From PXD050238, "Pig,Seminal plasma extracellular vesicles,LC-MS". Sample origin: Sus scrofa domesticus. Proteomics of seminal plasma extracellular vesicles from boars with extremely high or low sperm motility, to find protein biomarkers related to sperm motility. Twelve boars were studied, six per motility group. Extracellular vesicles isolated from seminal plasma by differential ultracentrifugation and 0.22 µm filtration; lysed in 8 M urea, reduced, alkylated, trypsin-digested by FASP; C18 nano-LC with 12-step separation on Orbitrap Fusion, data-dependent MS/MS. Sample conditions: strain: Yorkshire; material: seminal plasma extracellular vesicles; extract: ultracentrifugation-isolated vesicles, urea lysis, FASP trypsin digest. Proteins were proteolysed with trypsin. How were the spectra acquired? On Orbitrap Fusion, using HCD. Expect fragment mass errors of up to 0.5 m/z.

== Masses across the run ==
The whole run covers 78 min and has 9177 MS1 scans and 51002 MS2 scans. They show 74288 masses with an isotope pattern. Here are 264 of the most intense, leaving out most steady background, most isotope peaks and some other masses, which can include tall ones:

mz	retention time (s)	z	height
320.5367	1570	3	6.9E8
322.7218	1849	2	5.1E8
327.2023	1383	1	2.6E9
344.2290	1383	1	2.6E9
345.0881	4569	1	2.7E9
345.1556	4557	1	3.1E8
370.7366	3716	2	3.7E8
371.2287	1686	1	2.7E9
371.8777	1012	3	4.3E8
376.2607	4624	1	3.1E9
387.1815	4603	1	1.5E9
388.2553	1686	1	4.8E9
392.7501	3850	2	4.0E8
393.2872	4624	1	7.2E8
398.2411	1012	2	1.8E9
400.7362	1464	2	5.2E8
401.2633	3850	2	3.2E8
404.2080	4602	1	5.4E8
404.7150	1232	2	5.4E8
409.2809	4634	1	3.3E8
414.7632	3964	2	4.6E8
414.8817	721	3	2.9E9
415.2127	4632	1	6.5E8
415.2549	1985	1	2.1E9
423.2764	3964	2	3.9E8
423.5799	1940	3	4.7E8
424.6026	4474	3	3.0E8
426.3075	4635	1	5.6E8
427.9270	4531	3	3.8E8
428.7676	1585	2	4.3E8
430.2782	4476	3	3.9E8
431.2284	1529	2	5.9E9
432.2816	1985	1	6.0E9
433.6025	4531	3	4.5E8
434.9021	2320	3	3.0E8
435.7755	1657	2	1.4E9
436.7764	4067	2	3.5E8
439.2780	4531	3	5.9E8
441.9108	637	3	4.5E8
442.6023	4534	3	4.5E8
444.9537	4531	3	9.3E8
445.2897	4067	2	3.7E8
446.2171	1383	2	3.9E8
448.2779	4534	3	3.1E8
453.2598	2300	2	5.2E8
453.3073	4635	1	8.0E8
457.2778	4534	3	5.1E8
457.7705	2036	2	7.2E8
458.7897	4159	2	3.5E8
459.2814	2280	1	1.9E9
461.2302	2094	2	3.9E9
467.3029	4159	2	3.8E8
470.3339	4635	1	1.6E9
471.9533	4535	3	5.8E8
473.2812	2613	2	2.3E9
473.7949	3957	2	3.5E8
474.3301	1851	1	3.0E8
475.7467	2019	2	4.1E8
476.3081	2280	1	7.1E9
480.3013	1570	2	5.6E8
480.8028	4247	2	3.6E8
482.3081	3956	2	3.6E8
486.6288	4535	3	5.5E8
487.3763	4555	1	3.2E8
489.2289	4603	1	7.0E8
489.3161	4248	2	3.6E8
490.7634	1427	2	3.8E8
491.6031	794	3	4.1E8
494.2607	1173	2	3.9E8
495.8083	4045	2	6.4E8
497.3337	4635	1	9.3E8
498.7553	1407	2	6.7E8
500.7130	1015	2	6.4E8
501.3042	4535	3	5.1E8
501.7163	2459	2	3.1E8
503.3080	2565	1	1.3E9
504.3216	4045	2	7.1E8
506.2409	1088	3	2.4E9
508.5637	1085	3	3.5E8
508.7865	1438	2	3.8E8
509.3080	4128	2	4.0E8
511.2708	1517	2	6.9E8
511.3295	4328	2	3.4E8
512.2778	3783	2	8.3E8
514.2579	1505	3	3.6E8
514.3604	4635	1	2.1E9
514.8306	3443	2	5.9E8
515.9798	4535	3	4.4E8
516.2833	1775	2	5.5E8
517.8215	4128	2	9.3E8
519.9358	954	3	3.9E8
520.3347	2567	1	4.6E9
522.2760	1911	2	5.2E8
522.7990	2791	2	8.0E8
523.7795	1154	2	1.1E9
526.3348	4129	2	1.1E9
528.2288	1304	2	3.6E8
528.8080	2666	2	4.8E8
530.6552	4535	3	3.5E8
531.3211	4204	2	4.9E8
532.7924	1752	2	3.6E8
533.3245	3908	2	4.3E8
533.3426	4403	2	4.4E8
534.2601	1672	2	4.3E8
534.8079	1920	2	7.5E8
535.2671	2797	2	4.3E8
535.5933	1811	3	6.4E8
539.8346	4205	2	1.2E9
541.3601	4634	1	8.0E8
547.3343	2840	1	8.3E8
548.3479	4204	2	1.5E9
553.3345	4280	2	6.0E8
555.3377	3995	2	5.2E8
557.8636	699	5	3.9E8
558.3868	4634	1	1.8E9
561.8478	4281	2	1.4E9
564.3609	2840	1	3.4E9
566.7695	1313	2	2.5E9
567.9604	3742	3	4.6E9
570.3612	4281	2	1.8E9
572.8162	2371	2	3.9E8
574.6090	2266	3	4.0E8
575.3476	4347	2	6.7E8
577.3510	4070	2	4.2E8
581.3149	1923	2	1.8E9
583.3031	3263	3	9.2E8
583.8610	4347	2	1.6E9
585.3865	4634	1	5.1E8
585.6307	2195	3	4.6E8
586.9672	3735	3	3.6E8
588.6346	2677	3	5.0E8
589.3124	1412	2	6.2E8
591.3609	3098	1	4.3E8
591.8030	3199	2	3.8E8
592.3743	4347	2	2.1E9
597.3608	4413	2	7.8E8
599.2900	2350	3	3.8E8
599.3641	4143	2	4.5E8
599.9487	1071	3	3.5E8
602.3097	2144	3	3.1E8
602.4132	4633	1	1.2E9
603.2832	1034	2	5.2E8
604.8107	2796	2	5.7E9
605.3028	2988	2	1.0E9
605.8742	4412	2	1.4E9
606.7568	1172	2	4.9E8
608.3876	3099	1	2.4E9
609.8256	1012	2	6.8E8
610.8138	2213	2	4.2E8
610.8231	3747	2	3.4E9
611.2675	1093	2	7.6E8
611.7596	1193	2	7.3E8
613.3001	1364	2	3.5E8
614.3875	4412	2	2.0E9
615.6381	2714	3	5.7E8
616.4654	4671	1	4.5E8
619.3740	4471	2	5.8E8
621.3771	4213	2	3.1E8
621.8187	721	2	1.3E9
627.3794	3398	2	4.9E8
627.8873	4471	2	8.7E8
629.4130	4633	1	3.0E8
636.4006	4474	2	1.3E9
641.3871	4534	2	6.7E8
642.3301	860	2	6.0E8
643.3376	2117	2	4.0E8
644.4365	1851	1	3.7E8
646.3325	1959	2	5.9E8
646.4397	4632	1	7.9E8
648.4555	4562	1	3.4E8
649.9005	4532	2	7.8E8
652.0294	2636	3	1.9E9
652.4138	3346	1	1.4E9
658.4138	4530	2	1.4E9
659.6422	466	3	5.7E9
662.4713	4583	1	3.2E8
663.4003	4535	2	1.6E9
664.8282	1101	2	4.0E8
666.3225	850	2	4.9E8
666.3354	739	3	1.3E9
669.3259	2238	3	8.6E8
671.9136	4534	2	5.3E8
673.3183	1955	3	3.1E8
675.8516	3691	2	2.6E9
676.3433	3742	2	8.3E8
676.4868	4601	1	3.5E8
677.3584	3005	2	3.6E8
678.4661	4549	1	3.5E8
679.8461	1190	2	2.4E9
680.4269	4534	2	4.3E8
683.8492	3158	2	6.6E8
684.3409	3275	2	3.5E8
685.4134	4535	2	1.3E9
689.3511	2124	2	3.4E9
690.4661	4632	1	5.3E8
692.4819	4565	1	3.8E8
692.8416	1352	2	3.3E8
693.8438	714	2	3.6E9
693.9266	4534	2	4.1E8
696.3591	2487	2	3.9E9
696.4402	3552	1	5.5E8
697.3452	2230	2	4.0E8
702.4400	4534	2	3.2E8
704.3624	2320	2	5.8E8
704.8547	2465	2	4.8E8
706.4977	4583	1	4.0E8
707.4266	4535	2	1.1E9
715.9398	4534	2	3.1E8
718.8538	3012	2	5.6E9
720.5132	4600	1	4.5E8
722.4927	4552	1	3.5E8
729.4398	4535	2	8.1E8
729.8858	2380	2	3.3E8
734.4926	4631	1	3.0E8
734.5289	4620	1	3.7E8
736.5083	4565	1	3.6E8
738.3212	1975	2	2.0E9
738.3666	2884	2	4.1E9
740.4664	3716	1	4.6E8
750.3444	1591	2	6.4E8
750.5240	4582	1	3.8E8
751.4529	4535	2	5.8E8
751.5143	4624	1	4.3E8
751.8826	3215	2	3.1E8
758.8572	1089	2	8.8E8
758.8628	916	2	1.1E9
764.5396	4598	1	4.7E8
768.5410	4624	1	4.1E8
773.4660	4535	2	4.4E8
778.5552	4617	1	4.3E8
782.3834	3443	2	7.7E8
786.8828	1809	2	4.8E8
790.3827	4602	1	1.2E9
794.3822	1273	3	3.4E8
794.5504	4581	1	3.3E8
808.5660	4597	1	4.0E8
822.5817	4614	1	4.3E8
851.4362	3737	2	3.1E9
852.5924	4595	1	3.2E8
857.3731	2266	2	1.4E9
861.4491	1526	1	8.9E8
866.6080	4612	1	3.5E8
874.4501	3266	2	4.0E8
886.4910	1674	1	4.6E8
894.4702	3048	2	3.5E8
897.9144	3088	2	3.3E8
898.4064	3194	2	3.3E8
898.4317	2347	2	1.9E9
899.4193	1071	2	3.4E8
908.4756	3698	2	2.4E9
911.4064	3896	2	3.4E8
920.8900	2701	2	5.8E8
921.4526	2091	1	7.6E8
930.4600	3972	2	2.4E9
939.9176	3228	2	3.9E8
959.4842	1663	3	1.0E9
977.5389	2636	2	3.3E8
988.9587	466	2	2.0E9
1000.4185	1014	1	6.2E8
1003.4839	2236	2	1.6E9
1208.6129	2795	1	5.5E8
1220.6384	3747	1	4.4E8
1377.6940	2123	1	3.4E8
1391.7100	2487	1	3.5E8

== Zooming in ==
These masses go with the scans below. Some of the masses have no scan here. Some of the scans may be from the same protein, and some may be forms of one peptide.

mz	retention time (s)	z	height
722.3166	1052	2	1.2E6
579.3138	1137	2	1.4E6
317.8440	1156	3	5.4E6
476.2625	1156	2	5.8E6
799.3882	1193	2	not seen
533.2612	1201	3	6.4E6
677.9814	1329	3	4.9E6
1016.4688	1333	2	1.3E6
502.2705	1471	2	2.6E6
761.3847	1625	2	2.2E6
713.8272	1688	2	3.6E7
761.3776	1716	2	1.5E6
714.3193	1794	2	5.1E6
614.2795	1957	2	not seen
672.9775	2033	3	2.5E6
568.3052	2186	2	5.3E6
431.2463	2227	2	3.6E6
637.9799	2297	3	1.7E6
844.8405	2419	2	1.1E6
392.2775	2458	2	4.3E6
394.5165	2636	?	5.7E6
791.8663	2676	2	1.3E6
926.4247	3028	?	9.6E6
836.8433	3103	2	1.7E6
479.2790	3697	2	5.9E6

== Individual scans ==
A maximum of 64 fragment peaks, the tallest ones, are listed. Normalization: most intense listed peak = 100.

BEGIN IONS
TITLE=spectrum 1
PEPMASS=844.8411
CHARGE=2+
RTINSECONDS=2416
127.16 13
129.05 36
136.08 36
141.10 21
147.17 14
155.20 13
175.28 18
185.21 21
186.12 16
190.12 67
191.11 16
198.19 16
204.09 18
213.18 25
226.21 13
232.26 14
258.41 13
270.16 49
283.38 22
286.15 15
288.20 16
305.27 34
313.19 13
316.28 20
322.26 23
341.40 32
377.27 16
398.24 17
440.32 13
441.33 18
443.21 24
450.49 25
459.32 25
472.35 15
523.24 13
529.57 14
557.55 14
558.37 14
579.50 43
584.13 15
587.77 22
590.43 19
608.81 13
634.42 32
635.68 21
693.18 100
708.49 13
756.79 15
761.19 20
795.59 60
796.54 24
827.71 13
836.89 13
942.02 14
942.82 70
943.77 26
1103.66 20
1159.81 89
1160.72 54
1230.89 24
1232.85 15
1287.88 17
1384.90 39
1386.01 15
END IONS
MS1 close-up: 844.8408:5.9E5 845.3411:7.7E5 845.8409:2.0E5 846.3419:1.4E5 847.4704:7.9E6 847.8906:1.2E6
Identified fragments: y1 +R (175.28); y2 +F (322.26); y3 +Q (450.49); y4 +E (579.50); y5 +E (708.49); y6 +S (795.59); y7 +F (942.82); y9 +GC(+57.02) (1159.81); y10 +A (1230.89); y11 +G (1287.88); y12 +P (1384.90); y12++ (693.18); b1 +(+42.01)-M(+15.99) (190.12); b2 +D (305.27); b4 +PG (459.32); b4-H2O (441.33); y6 13C (796.54); y7 13C (943.77); y9 13C (1160.72); y12 13C (1386.01)
ID: (+42.01)-M(+15.99)DPGAGC(+57.02)FSEEQFR (high)

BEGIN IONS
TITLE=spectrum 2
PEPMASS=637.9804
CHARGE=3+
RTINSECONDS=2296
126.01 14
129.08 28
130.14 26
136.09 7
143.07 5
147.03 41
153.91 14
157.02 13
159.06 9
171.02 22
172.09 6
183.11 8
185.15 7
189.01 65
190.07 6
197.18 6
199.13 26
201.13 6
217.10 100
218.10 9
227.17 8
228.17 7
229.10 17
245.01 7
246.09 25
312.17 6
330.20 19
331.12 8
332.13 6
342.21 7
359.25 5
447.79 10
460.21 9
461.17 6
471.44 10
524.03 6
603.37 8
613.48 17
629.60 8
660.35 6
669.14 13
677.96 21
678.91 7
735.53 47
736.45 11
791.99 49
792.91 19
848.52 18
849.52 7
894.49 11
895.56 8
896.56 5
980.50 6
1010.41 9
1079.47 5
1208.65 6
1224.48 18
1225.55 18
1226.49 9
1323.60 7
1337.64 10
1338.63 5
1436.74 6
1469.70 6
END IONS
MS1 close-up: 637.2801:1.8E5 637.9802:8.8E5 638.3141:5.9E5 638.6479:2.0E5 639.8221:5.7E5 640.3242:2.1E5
Identified fragments: y1 +K (147.03); y2 +V (246.09); y3 +I (359.25); y4 +T (460.21); y7 +YRD (894.49); y7++ (447.79); y10 +SED (1225.55); y10++ (613.48); y11++ +E (677.96); y12 +D (1469.70); y12++ (735.53); y13++ +L (791.99); y14++ +I (848.52); b2 +SE (217.10); b3 +I (330.20); b11 (1337.64); y1-H2O (129.08); y2-NH3 (229.10); y3-NH3 (342.21); y10-NH3 (1208.65); b2-H2O (199.13); b3-H2O (312.17); b11-H2O++ (660.35); a2 (189.01); imm(Y) (136.09); y7 13C (895.56); y10 13C (1226.49); b11 13C (1338.63)
ID: SEILDESEDYRDTIVK (high)

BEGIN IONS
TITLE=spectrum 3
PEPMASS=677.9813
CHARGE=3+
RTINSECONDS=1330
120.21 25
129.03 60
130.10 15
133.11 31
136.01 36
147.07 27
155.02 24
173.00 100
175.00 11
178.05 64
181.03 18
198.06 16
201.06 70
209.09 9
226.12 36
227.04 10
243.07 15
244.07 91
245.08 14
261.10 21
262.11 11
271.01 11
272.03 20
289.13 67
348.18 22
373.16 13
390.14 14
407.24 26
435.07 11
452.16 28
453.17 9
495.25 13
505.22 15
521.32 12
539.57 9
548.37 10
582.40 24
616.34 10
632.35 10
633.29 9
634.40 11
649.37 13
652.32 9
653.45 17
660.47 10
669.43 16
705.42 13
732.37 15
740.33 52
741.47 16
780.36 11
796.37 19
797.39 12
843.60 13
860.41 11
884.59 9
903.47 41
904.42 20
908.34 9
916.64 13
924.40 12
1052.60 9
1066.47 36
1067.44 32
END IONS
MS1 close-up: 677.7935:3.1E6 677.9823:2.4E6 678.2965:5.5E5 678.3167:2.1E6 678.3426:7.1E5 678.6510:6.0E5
Identified fragments: y1 +K (147.07); y2 +P (244.07); y3 +Y (407.24); y4 +N (521.32); y4++ (261.10); y5 +Q (649.37); y6 +M(+15.99) (796.37); y7 +Q (924.40); y8 +Q (1052.60); y14++ (916.64); b2 +AE (201.06); b3 +F (348.18); b6 +NKD (705.42); y1-H2O (129.03); y2-H2O (226.12); a2 (173.00); imm(F) (120.21); imm(Y) (136.01); y6 13C (797.39)
ID: AEFNKDFQQQM(+15.99)QNYPK (high)

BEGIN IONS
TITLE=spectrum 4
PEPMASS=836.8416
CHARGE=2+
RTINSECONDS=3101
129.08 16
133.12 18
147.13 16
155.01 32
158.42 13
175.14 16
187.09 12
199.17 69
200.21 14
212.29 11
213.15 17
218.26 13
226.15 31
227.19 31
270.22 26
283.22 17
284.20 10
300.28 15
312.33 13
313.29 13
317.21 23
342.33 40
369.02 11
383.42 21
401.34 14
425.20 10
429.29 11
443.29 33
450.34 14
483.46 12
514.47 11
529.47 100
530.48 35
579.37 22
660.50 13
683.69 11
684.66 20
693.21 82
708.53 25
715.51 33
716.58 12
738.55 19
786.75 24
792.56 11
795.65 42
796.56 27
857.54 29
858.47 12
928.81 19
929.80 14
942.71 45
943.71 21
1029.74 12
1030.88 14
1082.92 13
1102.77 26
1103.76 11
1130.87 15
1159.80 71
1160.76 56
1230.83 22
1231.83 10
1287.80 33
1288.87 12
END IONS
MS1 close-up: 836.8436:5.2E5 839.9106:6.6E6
Relative to scan 1, the neutral mass is about 16.00 Da lighter. The peaks in common include that scan's y4, y5, y6, y7, y9, y10, y11 and y12++. Moved by the same mass: that scan's b4 to 443.29.
Identified fragments: y1 +R (175.14); y3 +QF (450.34); y4 +E (579.37); y5 +E (708.53); y6 +S (795.65); y7 +F (942.71); y8 +C(+57.02) (1102.77); y9 +G (1159.80); y10 +A (1230.83); y11 +G (1287.80); y12++ +P (693.21); b4 (443.29); b5 +A (514.47); y1-NH3 (158.42); y6 13C (796.56); y7 13C (943.71); y8 13C (1103.76); y9 13C (1160.76); y10 13C (1231.83); y11 13C (1288.87)
ID: (+42.01)-MDPGAGC(+57.02)FSEEQFR (high)

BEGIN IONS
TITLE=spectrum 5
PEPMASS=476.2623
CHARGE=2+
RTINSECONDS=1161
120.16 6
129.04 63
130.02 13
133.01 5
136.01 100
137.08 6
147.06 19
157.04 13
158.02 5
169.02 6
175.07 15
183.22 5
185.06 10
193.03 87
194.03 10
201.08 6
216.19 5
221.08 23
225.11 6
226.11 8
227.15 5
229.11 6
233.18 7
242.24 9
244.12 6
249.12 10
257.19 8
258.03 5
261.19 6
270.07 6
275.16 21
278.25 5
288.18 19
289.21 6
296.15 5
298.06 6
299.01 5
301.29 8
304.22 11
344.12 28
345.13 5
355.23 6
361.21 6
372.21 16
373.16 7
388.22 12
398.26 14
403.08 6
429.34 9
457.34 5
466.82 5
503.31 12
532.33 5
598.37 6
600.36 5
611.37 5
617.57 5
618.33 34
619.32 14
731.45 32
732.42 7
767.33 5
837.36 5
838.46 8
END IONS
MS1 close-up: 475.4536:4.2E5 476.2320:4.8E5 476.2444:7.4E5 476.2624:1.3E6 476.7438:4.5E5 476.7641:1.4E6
Identified fragments: y1 +K (147.06); y2 +K (275.16); y3 +L (388.22); y4 +D (503.31); y5 +D (618.33); y6 +I (731.45); b2 +GY (221.08); y1-H2O (129.04); y2-H2O (257.19); y5-H2O (600.36); a2 (193.03); imm(Y) (136.01); y5 13C (619.32); y6 13C (732.42)
ID: GYIDDLKK (high)

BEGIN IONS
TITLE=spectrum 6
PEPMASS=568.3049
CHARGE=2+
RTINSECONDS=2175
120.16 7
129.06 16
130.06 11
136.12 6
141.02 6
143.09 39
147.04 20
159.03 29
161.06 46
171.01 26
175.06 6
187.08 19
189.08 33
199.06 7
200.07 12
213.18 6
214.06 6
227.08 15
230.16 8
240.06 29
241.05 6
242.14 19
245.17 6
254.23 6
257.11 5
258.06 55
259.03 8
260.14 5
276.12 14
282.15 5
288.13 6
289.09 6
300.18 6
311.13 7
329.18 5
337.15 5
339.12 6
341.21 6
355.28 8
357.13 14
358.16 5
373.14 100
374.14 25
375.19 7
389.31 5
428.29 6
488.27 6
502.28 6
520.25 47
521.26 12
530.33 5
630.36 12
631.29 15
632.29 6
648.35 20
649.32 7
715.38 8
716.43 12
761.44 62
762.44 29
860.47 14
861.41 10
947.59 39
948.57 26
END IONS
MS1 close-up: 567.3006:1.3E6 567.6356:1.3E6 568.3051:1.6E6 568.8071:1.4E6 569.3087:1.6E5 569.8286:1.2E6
Identified fragments: y1 +K (147.04); y3 +PE (373.14); y4 +F (520.25); y5 +Q (648.35); y6 +L (761.44); y8 +SV (947.59); b2 +ST (189.08); b4 +SV (375.19); b5 +L (488.27); y1-H2O (129.06); y3-H2O (355.28); y4-H2O (502.28); y5-H2O (630.36); y5-NH3 (631.29); b2-H2O (171.01); b3-H2O (258.06); b4-H2O (357.13); a2 (161.06); b3 or y2 (276.12); y7 or b8 (860.47); imm(F) (120.16); y3 13C (374.14); y4 13C (521.26); y5-NH3 13C (632.29); y5 13C (649.32); y6 13C (762.44); y8 13C (948.57)
ID: STSVLQFPEK (high)

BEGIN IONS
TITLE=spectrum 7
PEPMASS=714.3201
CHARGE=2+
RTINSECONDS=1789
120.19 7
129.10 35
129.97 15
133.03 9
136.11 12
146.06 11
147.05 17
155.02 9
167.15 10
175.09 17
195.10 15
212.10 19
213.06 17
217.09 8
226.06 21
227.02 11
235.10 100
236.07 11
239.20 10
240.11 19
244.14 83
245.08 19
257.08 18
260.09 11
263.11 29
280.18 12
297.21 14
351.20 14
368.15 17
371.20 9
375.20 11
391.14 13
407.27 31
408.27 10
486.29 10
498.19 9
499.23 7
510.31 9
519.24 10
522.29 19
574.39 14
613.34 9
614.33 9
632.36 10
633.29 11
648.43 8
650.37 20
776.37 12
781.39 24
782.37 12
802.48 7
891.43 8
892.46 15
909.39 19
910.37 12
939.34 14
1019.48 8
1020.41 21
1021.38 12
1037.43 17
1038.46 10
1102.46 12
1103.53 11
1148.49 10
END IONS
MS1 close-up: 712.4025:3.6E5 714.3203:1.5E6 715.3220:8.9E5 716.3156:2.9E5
Relative to scan 3, this peptide measures about 604.30 Da lighter. Shared peaks include that scan's y1, y2 and y3.
Identified fragments: y1 +K (147.05); y2 +P (244.14); y3 +Y (407.27); y4 +N(+0.98) (522.29); y5 +Q (650.37); y6 +M (781.39); y7 +Q (909.39); y8 +Q (1037.43); b2 +DF (263.11); b3 +Q (391.14); b4 +Q (519.24); y1-H2O (129.10); y5-NH3 (633.29); y7-H2O (891.43); y8-NH3 (1020.41); y9-NH3 (1148.49); a2 (235.10); imm(F) (120.19); imm(Y) (136.11); y3 13C (408.27); y6 13C (782.37); y7 13C (910.37); y8 13C (1038.46)
ID: DFQQQMQN(+0.98)YPK (high)

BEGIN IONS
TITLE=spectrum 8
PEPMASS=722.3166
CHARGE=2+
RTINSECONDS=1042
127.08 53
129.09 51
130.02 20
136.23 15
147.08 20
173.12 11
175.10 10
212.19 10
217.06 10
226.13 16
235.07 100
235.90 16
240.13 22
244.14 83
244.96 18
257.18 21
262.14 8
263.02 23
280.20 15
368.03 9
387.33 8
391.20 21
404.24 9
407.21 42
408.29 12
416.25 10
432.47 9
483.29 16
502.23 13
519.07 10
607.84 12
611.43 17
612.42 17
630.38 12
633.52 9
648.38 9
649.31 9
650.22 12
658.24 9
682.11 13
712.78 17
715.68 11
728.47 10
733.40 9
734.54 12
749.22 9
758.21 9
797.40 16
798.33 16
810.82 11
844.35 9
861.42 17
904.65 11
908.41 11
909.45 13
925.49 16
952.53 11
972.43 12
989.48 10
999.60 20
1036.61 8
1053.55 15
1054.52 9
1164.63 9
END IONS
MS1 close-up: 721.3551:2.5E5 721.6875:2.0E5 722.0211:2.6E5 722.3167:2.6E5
Relative to scan 7, the neutral mass is about 15.99 Da heavier. Recurring here: that scan's b2, b3, y1, y2, y3 and y5. Shifted by that mass: scan 7's y6 to 797.40, y7 to 925.49, y8 to 1053.55.
Identified fragments: y1 +K (147.08); y2 +P (244.14); y3 +Y (407.21); y5 +QN(+0.98) (650.22); y6 +M(+15.99) (797.40); y7 +Q (925.49); y8 +Q (1053.55); b2 +DF (263.02); b3 +Q (391.20); y1-H2O (129.09); y2-H2O (226.13); y7-NH3 (908.41); b4-NH3 (502.23); a2 (235.07); imm(Y) (136.23); y3 13C (408.29); y8 13C (1054.52)
ID: DFQQQM(+15.99)QN(+0.98)YPK (fairly high) or DFQQQM(+15.99)Q(+0.98)NYPK (very low)

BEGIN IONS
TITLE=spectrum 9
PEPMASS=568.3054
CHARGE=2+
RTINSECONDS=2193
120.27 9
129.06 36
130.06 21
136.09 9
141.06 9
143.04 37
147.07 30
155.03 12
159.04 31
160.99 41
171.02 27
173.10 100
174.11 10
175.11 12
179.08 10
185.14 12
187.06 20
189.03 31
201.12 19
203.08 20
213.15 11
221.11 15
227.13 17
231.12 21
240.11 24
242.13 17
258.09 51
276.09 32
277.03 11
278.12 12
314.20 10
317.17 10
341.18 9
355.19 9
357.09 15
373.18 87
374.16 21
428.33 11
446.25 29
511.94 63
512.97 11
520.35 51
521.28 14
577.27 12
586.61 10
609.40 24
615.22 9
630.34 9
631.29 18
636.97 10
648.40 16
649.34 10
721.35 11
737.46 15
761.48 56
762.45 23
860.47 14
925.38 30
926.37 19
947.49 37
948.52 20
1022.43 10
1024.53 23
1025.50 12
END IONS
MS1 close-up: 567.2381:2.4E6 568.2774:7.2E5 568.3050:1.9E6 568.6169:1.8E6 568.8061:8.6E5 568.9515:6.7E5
Same precursor as scan 6 and at about the same time. Shared peaks include that scan's b2, y1, y3, y4, y5, y6 and y8.
Identified fragments: y1 +K (147.07); y3 +PE (373.18); y4 +F (520.35); y5 +Q (648.40); y6 +L (761.48); y8 +SV (947.49); b2 +ST (189.03); y1-H2O (129.06); y3-H2O (355.19); y5-H2O (630.34); y5-NH3 (631.29); b2-H2O (171.02); b3-H2O (258.09); b4-H2O (357.09); a2 (160.99); y2 or b3 (276.09); y7 or b8 (860.47); y3 13C (374.16); y4 13C (521.28); y6 13C (762.45); y8 13C (948.52)
ID: STSVLQFPEK (high)

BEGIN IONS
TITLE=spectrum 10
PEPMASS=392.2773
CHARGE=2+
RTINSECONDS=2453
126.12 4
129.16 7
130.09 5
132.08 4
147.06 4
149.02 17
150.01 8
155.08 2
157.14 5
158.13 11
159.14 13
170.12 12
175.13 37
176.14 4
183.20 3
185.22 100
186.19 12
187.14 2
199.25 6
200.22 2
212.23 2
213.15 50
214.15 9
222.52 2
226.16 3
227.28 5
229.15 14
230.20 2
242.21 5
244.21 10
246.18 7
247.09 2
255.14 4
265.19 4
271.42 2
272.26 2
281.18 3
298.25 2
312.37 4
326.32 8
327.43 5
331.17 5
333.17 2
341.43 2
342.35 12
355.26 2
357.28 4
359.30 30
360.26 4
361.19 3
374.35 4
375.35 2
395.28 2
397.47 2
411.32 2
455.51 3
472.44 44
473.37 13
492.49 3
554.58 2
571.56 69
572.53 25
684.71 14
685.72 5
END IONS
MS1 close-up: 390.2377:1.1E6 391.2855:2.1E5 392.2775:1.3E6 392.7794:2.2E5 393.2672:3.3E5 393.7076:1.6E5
Identified fragments: y1 +R (175.13); y2 +A (246.18); y3 +L (359.30); y4 +I (472.44); y5 +V (571.56); y6 +L (684.71); b2 +VL (213.15); b3 +V (312.37); y1-H2O (157.14); y1-NH3 (158.13); y2-NH3 (229.15); y3-NH3 (342.35); a2 (185.22); y3 13C (360.26); y4 13C (473.37); y5 13C (572.53); y6 13C (685.72)
ID: VLVILAR (high)

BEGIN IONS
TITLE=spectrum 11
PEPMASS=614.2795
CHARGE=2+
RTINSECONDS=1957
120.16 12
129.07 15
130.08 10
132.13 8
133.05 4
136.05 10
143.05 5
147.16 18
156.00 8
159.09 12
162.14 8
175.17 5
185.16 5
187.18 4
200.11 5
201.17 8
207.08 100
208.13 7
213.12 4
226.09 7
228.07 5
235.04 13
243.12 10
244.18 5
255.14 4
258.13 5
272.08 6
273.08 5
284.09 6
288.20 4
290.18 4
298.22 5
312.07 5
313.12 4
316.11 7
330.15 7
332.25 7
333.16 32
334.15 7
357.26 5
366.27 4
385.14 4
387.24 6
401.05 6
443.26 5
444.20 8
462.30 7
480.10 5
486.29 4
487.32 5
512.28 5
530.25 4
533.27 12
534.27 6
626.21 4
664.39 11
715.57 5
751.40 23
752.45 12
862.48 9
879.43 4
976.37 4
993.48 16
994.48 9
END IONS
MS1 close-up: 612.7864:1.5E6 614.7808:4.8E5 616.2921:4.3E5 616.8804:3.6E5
Identified fragments: y1 +K (147.16); y2 +W (333.16); y3 +E (462.30); y4 +A (533.27); y5 +M (664.39); y6 +S (751.40); y7 +Q (879.43); y8 +N (993.48); b2 +SF (235.04); y1-H2O (129.07); y2-NH3 (316.11); y3-H2O (444.20); y7-NH3 (862.48); y8-NH3 (976.37); b3-NH3 (332.25); a2 (207.08); imm(F) (120.16); imm(W) (159.09); y4 13C (534.27); y6 13C (752.45); y8 13C (994.48)
ID: SFNQSMAEWK (high)

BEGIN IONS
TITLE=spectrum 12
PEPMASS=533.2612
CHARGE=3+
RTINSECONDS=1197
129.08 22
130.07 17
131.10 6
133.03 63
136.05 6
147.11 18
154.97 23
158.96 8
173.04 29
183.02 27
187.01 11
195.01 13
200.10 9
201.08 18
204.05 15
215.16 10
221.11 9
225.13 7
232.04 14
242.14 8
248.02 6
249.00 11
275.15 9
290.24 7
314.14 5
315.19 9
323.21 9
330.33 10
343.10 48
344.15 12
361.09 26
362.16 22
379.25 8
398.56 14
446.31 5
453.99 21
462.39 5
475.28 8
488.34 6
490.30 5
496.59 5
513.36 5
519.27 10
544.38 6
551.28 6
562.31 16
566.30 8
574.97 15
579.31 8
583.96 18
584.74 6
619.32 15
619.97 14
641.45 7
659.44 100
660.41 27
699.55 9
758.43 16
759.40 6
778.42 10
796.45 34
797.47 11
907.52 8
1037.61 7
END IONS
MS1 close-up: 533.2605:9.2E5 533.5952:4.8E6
Identified fragments: y1 +K (147.11); y3 +GA (275.15); y4 +S (362.16); y5 +L (475.28); y6 +S (562.31); y7 +P (659.44); y7++ (330.33); y8 +H (796.45); y10 +LQ (1037.61); y11++ +E (583.96); y13++ +C(+57.02)A (699.55); b2 +EA (201.08); b3 +C(+57.02) (361.09); y1-H2O (129.08); y2-H2O (200.10); y6-H2O (544.38); y7-H2O (641.45); y8-H2O (778.42); y9-NH3 (907.52); y11-H2O++ (574.97); b2-H2O (183.02); b3-H2O (343.10); a2 (173.04); y7 13C (660.41); y8 13C (797.47)
ID: EAC(+57.02)AELQHPSLSGAK (high)

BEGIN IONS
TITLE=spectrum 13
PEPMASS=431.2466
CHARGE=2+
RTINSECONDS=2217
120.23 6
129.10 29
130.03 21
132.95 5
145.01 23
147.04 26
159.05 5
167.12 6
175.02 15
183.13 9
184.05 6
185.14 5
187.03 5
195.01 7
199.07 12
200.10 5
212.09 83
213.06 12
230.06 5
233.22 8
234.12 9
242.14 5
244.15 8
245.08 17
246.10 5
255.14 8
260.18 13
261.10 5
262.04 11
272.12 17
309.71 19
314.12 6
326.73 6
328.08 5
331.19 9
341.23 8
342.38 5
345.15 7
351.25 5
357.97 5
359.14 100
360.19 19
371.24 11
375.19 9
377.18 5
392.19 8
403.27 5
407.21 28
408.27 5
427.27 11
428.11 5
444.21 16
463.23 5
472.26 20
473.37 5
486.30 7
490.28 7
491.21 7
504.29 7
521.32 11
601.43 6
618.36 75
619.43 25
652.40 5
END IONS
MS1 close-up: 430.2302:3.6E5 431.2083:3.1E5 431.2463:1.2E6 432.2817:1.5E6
Identified fragments: y1 +K (147.04); y2 +L (260.18); y3 +F (407.21); y4 +N (521.32); y5 +P (618.36); y5++ (309.71); y6++ +V (359.14); b2 +SG (145.01); b3 +V (244.15); b4 +P (341.23); y1-H2O (129.10); y2-H2O (242.14); y4-NH3 (504.29); y3 13C (408.27); y5 13C (619.43)
ID: SGVPNFLK (high)

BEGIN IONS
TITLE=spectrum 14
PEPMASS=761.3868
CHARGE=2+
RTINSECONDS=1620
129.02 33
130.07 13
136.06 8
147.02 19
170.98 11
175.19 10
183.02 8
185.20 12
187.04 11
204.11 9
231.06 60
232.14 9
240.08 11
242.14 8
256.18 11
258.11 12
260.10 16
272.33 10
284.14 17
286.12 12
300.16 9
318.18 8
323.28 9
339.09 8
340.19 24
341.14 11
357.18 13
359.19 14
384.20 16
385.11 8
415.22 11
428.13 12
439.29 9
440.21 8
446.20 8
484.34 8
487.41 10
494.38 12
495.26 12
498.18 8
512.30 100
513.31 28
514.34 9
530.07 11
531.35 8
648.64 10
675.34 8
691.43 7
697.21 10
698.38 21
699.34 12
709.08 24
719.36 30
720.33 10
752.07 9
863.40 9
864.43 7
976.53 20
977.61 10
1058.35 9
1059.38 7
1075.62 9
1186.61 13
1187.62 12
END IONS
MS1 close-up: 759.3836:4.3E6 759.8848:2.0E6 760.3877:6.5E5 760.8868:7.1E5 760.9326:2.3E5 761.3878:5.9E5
Identified fragments: y1 +K (147.02); y2 +G (204.11); y3 +N (318.18); y4 +P (415.22); y5 +P (512.30); y6 +Y (675.34); y8 +ST (863.40); y9 +L (976.53); y10 +V (1075.62); b2 +GE (187.04); b5 +STA (446.20); y1-H2O (129.02); y3-H2O (300.16); y5-H2O (494.38); y5-NH3 (495.26); b3-H2O (256.18); b4-H2O (357.18); b5-H2O (428.13); prec-H2O++ (752.07); imm(Y) (136.06); y5 13C (513.31); y9 13C (977.61)
ID: GESTAVLSTYPPNGK picked at isotope +1 (high)

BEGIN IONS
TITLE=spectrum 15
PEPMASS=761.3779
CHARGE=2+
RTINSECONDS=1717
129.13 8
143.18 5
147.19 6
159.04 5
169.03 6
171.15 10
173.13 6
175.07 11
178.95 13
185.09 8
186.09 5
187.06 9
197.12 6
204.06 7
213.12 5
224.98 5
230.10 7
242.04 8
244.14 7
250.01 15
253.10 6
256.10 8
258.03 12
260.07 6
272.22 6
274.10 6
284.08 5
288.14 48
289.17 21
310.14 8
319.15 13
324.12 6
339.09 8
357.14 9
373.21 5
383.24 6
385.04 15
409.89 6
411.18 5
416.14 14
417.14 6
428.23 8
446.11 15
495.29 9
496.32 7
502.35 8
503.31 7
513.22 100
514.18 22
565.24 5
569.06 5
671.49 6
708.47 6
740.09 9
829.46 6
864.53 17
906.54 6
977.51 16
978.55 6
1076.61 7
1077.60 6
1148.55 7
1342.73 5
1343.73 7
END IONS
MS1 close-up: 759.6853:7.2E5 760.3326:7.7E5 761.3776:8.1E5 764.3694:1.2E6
Identified fragments: y1 +K (147.19); y2 +G (204.06); y3 +N(+0.98) (319.15); y4 +P (416.14); y5 +P (513.22); y8 +STY (864.53); y9 +L (977.51); y10 +V (1076.61); b2 +GE (187.06); b3 +S (274.10); b5 +TA (446.11); y1-H2O (129.13); y5-H2O (495.29); b2-H2O (169.03); b3-H2O (256.10); b4-H2O (357.14); b5-H2O (428.23); a2 (159.04); y5 13C (514.18); y9 13C (978.55); y10 13C (1077.60)
ID: GESTAVLSTYPPN(+0.98)GK (high)

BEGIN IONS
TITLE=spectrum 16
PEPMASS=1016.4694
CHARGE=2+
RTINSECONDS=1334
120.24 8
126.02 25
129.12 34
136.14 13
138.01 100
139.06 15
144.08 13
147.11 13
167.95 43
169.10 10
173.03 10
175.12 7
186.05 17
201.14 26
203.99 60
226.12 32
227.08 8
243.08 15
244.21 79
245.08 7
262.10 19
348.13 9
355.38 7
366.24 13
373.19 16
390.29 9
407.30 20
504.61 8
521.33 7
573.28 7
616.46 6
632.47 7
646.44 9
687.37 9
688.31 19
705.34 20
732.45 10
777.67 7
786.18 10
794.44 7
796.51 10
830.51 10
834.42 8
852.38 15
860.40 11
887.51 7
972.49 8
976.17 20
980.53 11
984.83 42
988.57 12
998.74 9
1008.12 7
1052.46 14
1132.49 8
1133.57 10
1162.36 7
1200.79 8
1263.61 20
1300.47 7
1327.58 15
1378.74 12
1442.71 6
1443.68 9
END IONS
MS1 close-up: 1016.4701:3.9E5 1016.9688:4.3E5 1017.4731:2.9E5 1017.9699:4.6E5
Same neutral mass as scan 3, in a different charge state and at about the same time. The peaks in common include scan 3's b3, b6, y1, y2, y3, y4, y6 and y8.
Identified fragments: y1 +K (147.11); y2 +P (244.21); y3 +Y (407.30); y4 +N (521.33); y6 +M(+15.99)Q (796.51); y8 +QQ (1052.46); y10 +FQ (1327.58); y11 +D (1442.71); y12++ +K (786.18); b2 +AE (201.14); b3 +F (348.13); b6 +NKD (705.34); b7 +F (852.38); b8 +Q (980.53); y1-H2O (129.12); y2-H2O (226.12); b5-NH3 (573.28); b6-H2O (687.37); b6-NH3 (688.31); b7-H2O (834.42); a2 (173.03); imm(F) (120.24); imm(Y) (136.14)
ID: AEFNKDFQQQM(+15.99)QNYPK (high)

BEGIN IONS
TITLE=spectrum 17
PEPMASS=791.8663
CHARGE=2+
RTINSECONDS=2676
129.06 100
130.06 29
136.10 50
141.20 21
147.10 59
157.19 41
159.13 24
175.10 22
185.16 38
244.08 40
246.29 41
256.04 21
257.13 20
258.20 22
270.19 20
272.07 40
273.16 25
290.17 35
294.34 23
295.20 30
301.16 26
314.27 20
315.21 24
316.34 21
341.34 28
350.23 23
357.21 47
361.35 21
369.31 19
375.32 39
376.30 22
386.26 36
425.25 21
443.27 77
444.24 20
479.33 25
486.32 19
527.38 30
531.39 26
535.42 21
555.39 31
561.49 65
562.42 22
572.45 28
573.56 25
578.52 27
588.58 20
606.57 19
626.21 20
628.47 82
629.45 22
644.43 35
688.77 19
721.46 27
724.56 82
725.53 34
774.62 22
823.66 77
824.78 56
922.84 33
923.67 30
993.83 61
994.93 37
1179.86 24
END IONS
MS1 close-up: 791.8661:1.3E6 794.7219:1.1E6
Identified fragments: y1 +K (147.10); y2 +V (246.29); y3 +E (375.32); y4 +W (561.49); y5 +Y (724.56); y6 +V (823.66); y7 +V (922.84); y8 +A (993.83); y10 +GE (1179.86); b2 +EC(+57.02) (290.17); b3-H2O (386.26); b4-H2O (443.27); b5-H2O (572.45); imm(Y) (136.10); imm(W) (159.13); y5 13C (725.53); y8 13C (994.93)
ID: EC(+57.02)NGEAVVYWEVK (high)

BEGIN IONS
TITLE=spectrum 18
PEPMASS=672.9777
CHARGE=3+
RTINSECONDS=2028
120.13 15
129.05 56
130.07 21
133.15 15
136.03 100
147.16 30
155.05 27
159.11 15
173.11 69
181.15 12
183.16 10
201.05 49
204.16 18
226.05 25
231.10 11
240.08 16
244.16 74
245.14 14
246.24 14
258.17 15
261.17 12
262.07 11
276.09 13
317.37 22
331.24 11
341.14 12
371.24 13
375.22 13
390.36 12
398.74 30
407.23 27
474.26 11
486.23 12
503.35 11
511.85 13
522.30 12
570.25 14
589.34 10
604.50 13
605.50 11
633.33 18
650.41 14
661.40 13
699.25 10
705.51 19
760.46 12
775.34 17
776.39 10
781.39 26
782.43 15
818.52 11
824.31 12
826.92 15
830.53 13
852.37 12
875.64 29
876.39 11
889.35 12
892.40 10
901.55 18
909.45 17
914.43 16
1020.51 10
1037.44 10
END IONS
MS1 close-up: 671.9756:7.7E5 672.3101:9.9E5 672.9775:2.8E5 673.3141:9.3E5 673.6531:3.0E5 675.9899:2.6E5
Against scan 7, this peptide measures about 589.29 Da heavier. Recurring here: that scan's y1, y2, y3, y4, y5, y6, y7 and y8. Shifted by that mass: scan 7's b2 to 852.37 (b7 here).
Identified fragments: y1 +K (147.16); y2 +P (244.16); y3 +Y (407.23); y3++ (204.16); y4 +N(+0.98) (522.30); y5 +Q (650.41); y6 +M (781.39); y7 +Q (909.45); y8 +Q (1037.44); b2 +AE (201.05); b7 (852.37); y1-H2O (129.05); y5-NH3 (633.33); y7-NH3 (892.40); y8-NH3 (1020.51); a2 (173.11); imm(F) (120.13); imm(Y) (136.03); y6 13C (782.43)
ID: AEFNKDFQQQMQN(+0.98)YPK (fairly high) or AEFNKDFQQQMQ(+0.98)NYPK (very low)

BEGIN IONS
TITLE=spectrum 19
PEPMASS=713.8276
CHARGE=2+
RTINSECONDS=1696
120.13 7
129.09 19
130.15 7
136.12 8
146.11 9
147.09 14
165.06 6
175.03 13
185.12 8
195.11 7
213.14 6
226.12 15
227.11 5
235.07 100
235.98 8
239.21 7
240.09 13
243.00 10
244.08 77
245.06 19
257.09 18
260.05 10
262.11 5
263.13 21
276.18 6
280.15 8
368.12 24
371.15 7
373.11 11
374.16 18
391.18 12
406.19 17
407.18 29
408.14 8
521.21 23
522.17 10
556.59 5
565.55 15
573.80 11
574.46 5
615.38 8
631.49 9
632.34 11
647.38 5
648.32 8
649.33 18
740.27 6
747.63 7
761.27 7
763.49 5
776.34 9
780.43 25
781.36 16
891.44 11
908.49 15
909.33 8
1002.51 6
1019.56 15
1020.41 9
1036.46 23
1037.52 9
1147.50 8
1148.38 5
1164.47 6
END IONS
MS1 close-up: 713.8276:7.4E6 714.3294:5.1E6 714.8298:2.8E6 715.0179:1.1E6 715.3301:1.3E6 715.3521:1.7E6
Against scan 7, the neutral mass is about 0.99 Da lighter. The peaks in common include that scan's b2, b3, y1, y2 and y3.
Identified fragments: y1 +K (147.09); y2 +P (244.08); y3 +Y (407.18); y4 +N (521.21); y5 +Q (649.33); y6 +M (780.43); y7 +Q (908.49); y8 +Q (1036.46); y9 +Q (1164.47); b2 +DF (263.13); b3 +Q (391.18); b5 +QQ (647.38); b8 +MQN (1020.41); y1-H2O (129.09); y2-H2O (226.12); y9-NH3 (1147.50); b3-H2O (373.11); b3-NH3 (374.16); b6-NH3 (761.27); b8-H2O (1002.51); a2 (235.07); imm(F) (120.13); imm(Y) (136.12); y3 13C (408.14); y4 13C (522.17); y6 13C (781.36); y7 13C (909.33); y8 13C (1037.52); y9-NH3 13C (1148.38)
ID: DFQQQMQNYPK (high)

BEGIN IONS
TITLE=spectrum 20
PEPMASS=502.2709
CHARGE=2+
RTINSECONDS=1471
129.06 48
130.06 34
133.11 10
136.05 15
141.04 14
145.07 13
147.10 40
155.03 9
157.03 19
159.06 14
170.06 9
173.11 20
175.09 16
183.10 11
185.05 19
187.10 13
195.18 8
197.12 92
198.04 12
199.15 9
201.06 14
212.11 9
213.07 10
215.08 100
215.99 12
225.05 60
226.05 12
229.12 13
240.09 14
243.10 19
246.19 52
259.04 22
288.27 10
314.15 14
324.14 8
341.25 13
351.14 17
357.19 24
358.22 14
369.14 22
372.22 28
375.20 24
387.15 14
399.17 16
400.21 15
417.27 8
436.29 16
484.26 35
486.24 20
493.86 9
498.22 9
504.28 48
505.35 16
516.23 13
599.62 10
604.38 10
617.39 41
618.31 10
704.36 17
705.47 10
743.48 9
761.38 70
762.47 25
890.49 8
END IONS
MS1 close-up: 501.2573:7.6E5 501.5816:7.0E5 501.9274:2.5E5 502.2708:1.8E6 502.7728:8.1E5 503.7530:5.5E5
Identified fragments: y1 +K (147.10); y2 +V (246.19); y3 +E (375.20); y4 +E (504.28); y5 +I (617.39); y6 +S (704.36); y7 +G (761.38); b2 +EL (243.10); b4 +GS (387.15); y1-H2O (129.06); y2-NH3 (229.12); y3-H2O (357.19); y4-H2O (486.24); b2-H2O (225.05); b4-H2O (369.14); a2 (215.08); y4 13C (505.35); y5 13C (618.31); y6 13C (705.47); y7 13C (762.47)
ID: ELGSIEEVK (high)

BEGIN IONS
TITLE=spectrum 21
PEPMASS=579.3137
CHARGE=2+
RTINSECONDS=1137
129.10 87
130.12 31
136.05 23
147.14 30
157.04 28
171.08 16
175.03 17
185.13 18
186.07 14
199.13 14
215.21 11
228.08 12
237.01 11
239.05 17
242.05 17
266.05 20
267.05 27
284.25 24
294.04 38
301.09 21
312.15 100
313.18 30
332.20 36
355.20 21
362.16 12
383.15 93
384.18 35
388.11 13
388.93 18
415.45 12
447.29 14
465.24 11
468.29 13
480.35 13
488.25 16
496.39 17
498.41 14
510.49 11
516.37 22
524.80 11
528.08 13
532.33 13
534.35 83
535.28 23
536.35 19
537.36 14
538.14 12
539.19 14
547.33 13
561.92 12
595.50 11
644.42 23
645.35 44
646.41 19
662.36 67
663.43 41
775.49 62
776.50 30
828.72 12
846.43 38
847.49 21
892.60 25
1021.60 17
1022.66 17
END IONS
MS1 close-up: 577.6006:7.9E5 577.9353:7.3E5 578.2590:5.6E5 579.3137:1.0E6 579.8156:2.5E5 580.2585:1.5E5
Identified fragments: y1 +K (147.14); y3 +GK (332.20); y4 +D (447.29); y5 +S (534.35); y6 +Q (662.36); y7 +I (775.49); y8 +A (846.43); y9++ +L (480.35); b2 +(-17.03)-QS (199.13); b3 +L (312.15); b4 +A (383.15); b5 +I (496.39); y1-H2O (129.10); y6-NH3 (645.35); a2 (171.08); a3 (284.25); a4 (355.20); a5 (468.29); y5 13C (535.28); y6-NH3 13C (646.41); y7 13C (776.50); y8 13C (847.49)
ID: (-17.03)-QSLAIQSDGKK (high)

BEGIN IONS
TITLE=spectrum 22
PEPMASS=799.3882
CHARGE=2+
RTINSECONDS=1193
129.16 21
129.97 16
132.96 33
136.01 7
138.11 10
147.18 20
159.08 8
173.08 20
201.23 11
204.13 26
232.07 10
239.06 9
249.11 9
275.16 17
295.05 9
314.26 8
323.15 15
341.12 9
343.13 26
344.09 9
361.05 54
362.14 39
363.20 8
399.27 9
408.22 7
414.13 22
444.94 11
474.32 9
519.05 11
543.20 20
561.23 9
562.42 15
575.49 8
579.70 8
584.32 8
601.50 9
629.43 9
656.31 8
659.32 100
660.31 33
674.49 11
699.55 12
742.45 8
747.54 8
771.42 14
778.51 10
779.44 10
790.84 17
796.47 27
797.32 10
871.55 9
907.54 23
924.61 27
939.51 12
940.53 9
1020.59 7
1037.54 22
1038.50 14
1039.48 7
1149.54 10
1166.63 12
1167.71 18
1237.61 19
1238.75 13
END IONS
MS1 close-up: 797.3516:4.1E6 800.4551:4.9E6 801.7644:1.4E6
Same neutral mass as scan 12, in a different charge state and at about the same time. Recurring here: that scan's b3, y1, y3, y7, y8, y10 and y13++.
Identified fragments: y1 +K (147.18); y3 +GA (275.16); y7 (659.32); y8 +H (796.47); y9 +Q (924.61); y10 +L (1037.54); y11 +E (1166.63); y12 +A (1237.61); y13++ +C(+57.02) (699.55); b3 +EAC(+57.02) (361.05); b5 +AE (561.23); b8 +LQH (939.51); y10-NH3 (1020.59); y11-NH3 (1149.54); b3-H2O (343.13); b4-H2O (414.13); b5-H2O (543.20); b6-H2O (656.31); a2 (173.08); y6 or b10++ (562.42); y7 13C (660.31); y8 13C (797.32); b8 13C (940.53); y10 13C (1038.50); y12 13C (1238.75)
ID: EAC(+57.02)AELQHPSLSGAK (high)

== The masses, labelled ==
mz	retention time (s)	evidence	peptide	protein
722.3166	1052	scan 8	DFQQQM(+15.99)QN(+0.98)YPK (site uncertain)	CD63
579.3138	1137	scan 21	(-17.03)-QSLAIQSDGKK	Phosphatidylcholine transfer protein (A0A8D0QZV8)
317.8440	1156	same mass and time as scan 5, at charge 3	GYIDDLKK	ATP1B3
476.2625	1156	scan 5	GYIDDLKK	ATP1B3
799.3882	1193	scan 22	EAC(+57.02)AELQHPSLSGAK	Phosphatidylcholine transfer protein (A0A8D0QZV8)
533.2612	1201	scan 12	EAC(+57.02)AELQHPSLSGAK	Phosphatidylcholine transfer protein (A0A8D0QZV8)
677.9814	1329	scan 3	AEFNKDFQQQM(+15.99)QNYPK	CD63
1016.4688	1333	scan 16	AEFNKDFQQQM(+15.99)QNYPK	CD63
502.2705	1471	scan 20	ELGSIEEVK	BLVRA
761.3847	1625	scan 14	GESTAVLSTYPPNGK picked at isotope +1	ATP1B3
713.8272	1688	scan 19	DFQQQMQNYPK	CD63
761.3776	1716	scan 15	GESTAVLSTYPPN(+0.98)GK	ATP1B3
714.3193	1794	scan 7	DFQQQMQN(+0.98)YPK	CD63
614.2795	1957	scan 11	SFNQSMAEWK	ATP1B3
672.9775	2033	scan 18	AEFNKDFQQQMQN(+0.98)YPK (site uncertain)	CD63
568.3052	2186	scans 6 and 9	STSVLQFPEK	Phosphatidylcholine transfer protein (A0A8D0QZV8)
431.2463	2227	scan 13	SGVPNFLK	Phosphatidylcholine transfer protein (A0A8D0QZV8)
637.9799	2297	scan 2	SEILDESEDYRDTIVK	CNNM3
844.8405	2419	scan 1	(+42.01)-M(+15.99)DPGAGC(+57.02)FSEEQFR	Phosphatidylcholine transfer protein (A0A8D0QZV8)
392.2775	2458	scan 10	VLVILAR	Phosphatidylcholine transfer protein (A0A8D0QZV8)
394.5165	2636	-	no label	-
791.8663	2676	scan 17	EC(+57.02)NGEAVVYWEVK	Phosphatidylcholine transfer protein (A0A8D0QZV8)
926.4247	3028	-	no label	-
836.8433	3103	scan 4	(+42.01)-MDPGAGC(+57.02)FSEEQFR	Phosphatidylcholine transfer protein (A0A8D0QZV8)
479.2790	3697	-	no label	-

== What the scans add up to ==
- Scans 1, 4, 6, 9, 10, 12, 13, 17, 21 and 22: 7 peptides of Phosphatidylcholine transfer protein (A0A8D0QZV8). These scans cover residues 1-29, 92-104, 130-146, 157-167 and 194-201 of its 234 residues.
- Scans 3, 7, 8, 16, 18 and 19: 2 peptides of Tetraspanin (CD63, A0A0B8RZP2). These scans cover residues 113-128 of its 237 residues.
- Scans 5, 11, 14 and 15: 3 peptides of Sodium/potassium-transporting ATPase subunit beta (ATP1B3, A0A0B8RT78). These scans cover residues 8-17, 105-112 and 195-209 of its 279 residues.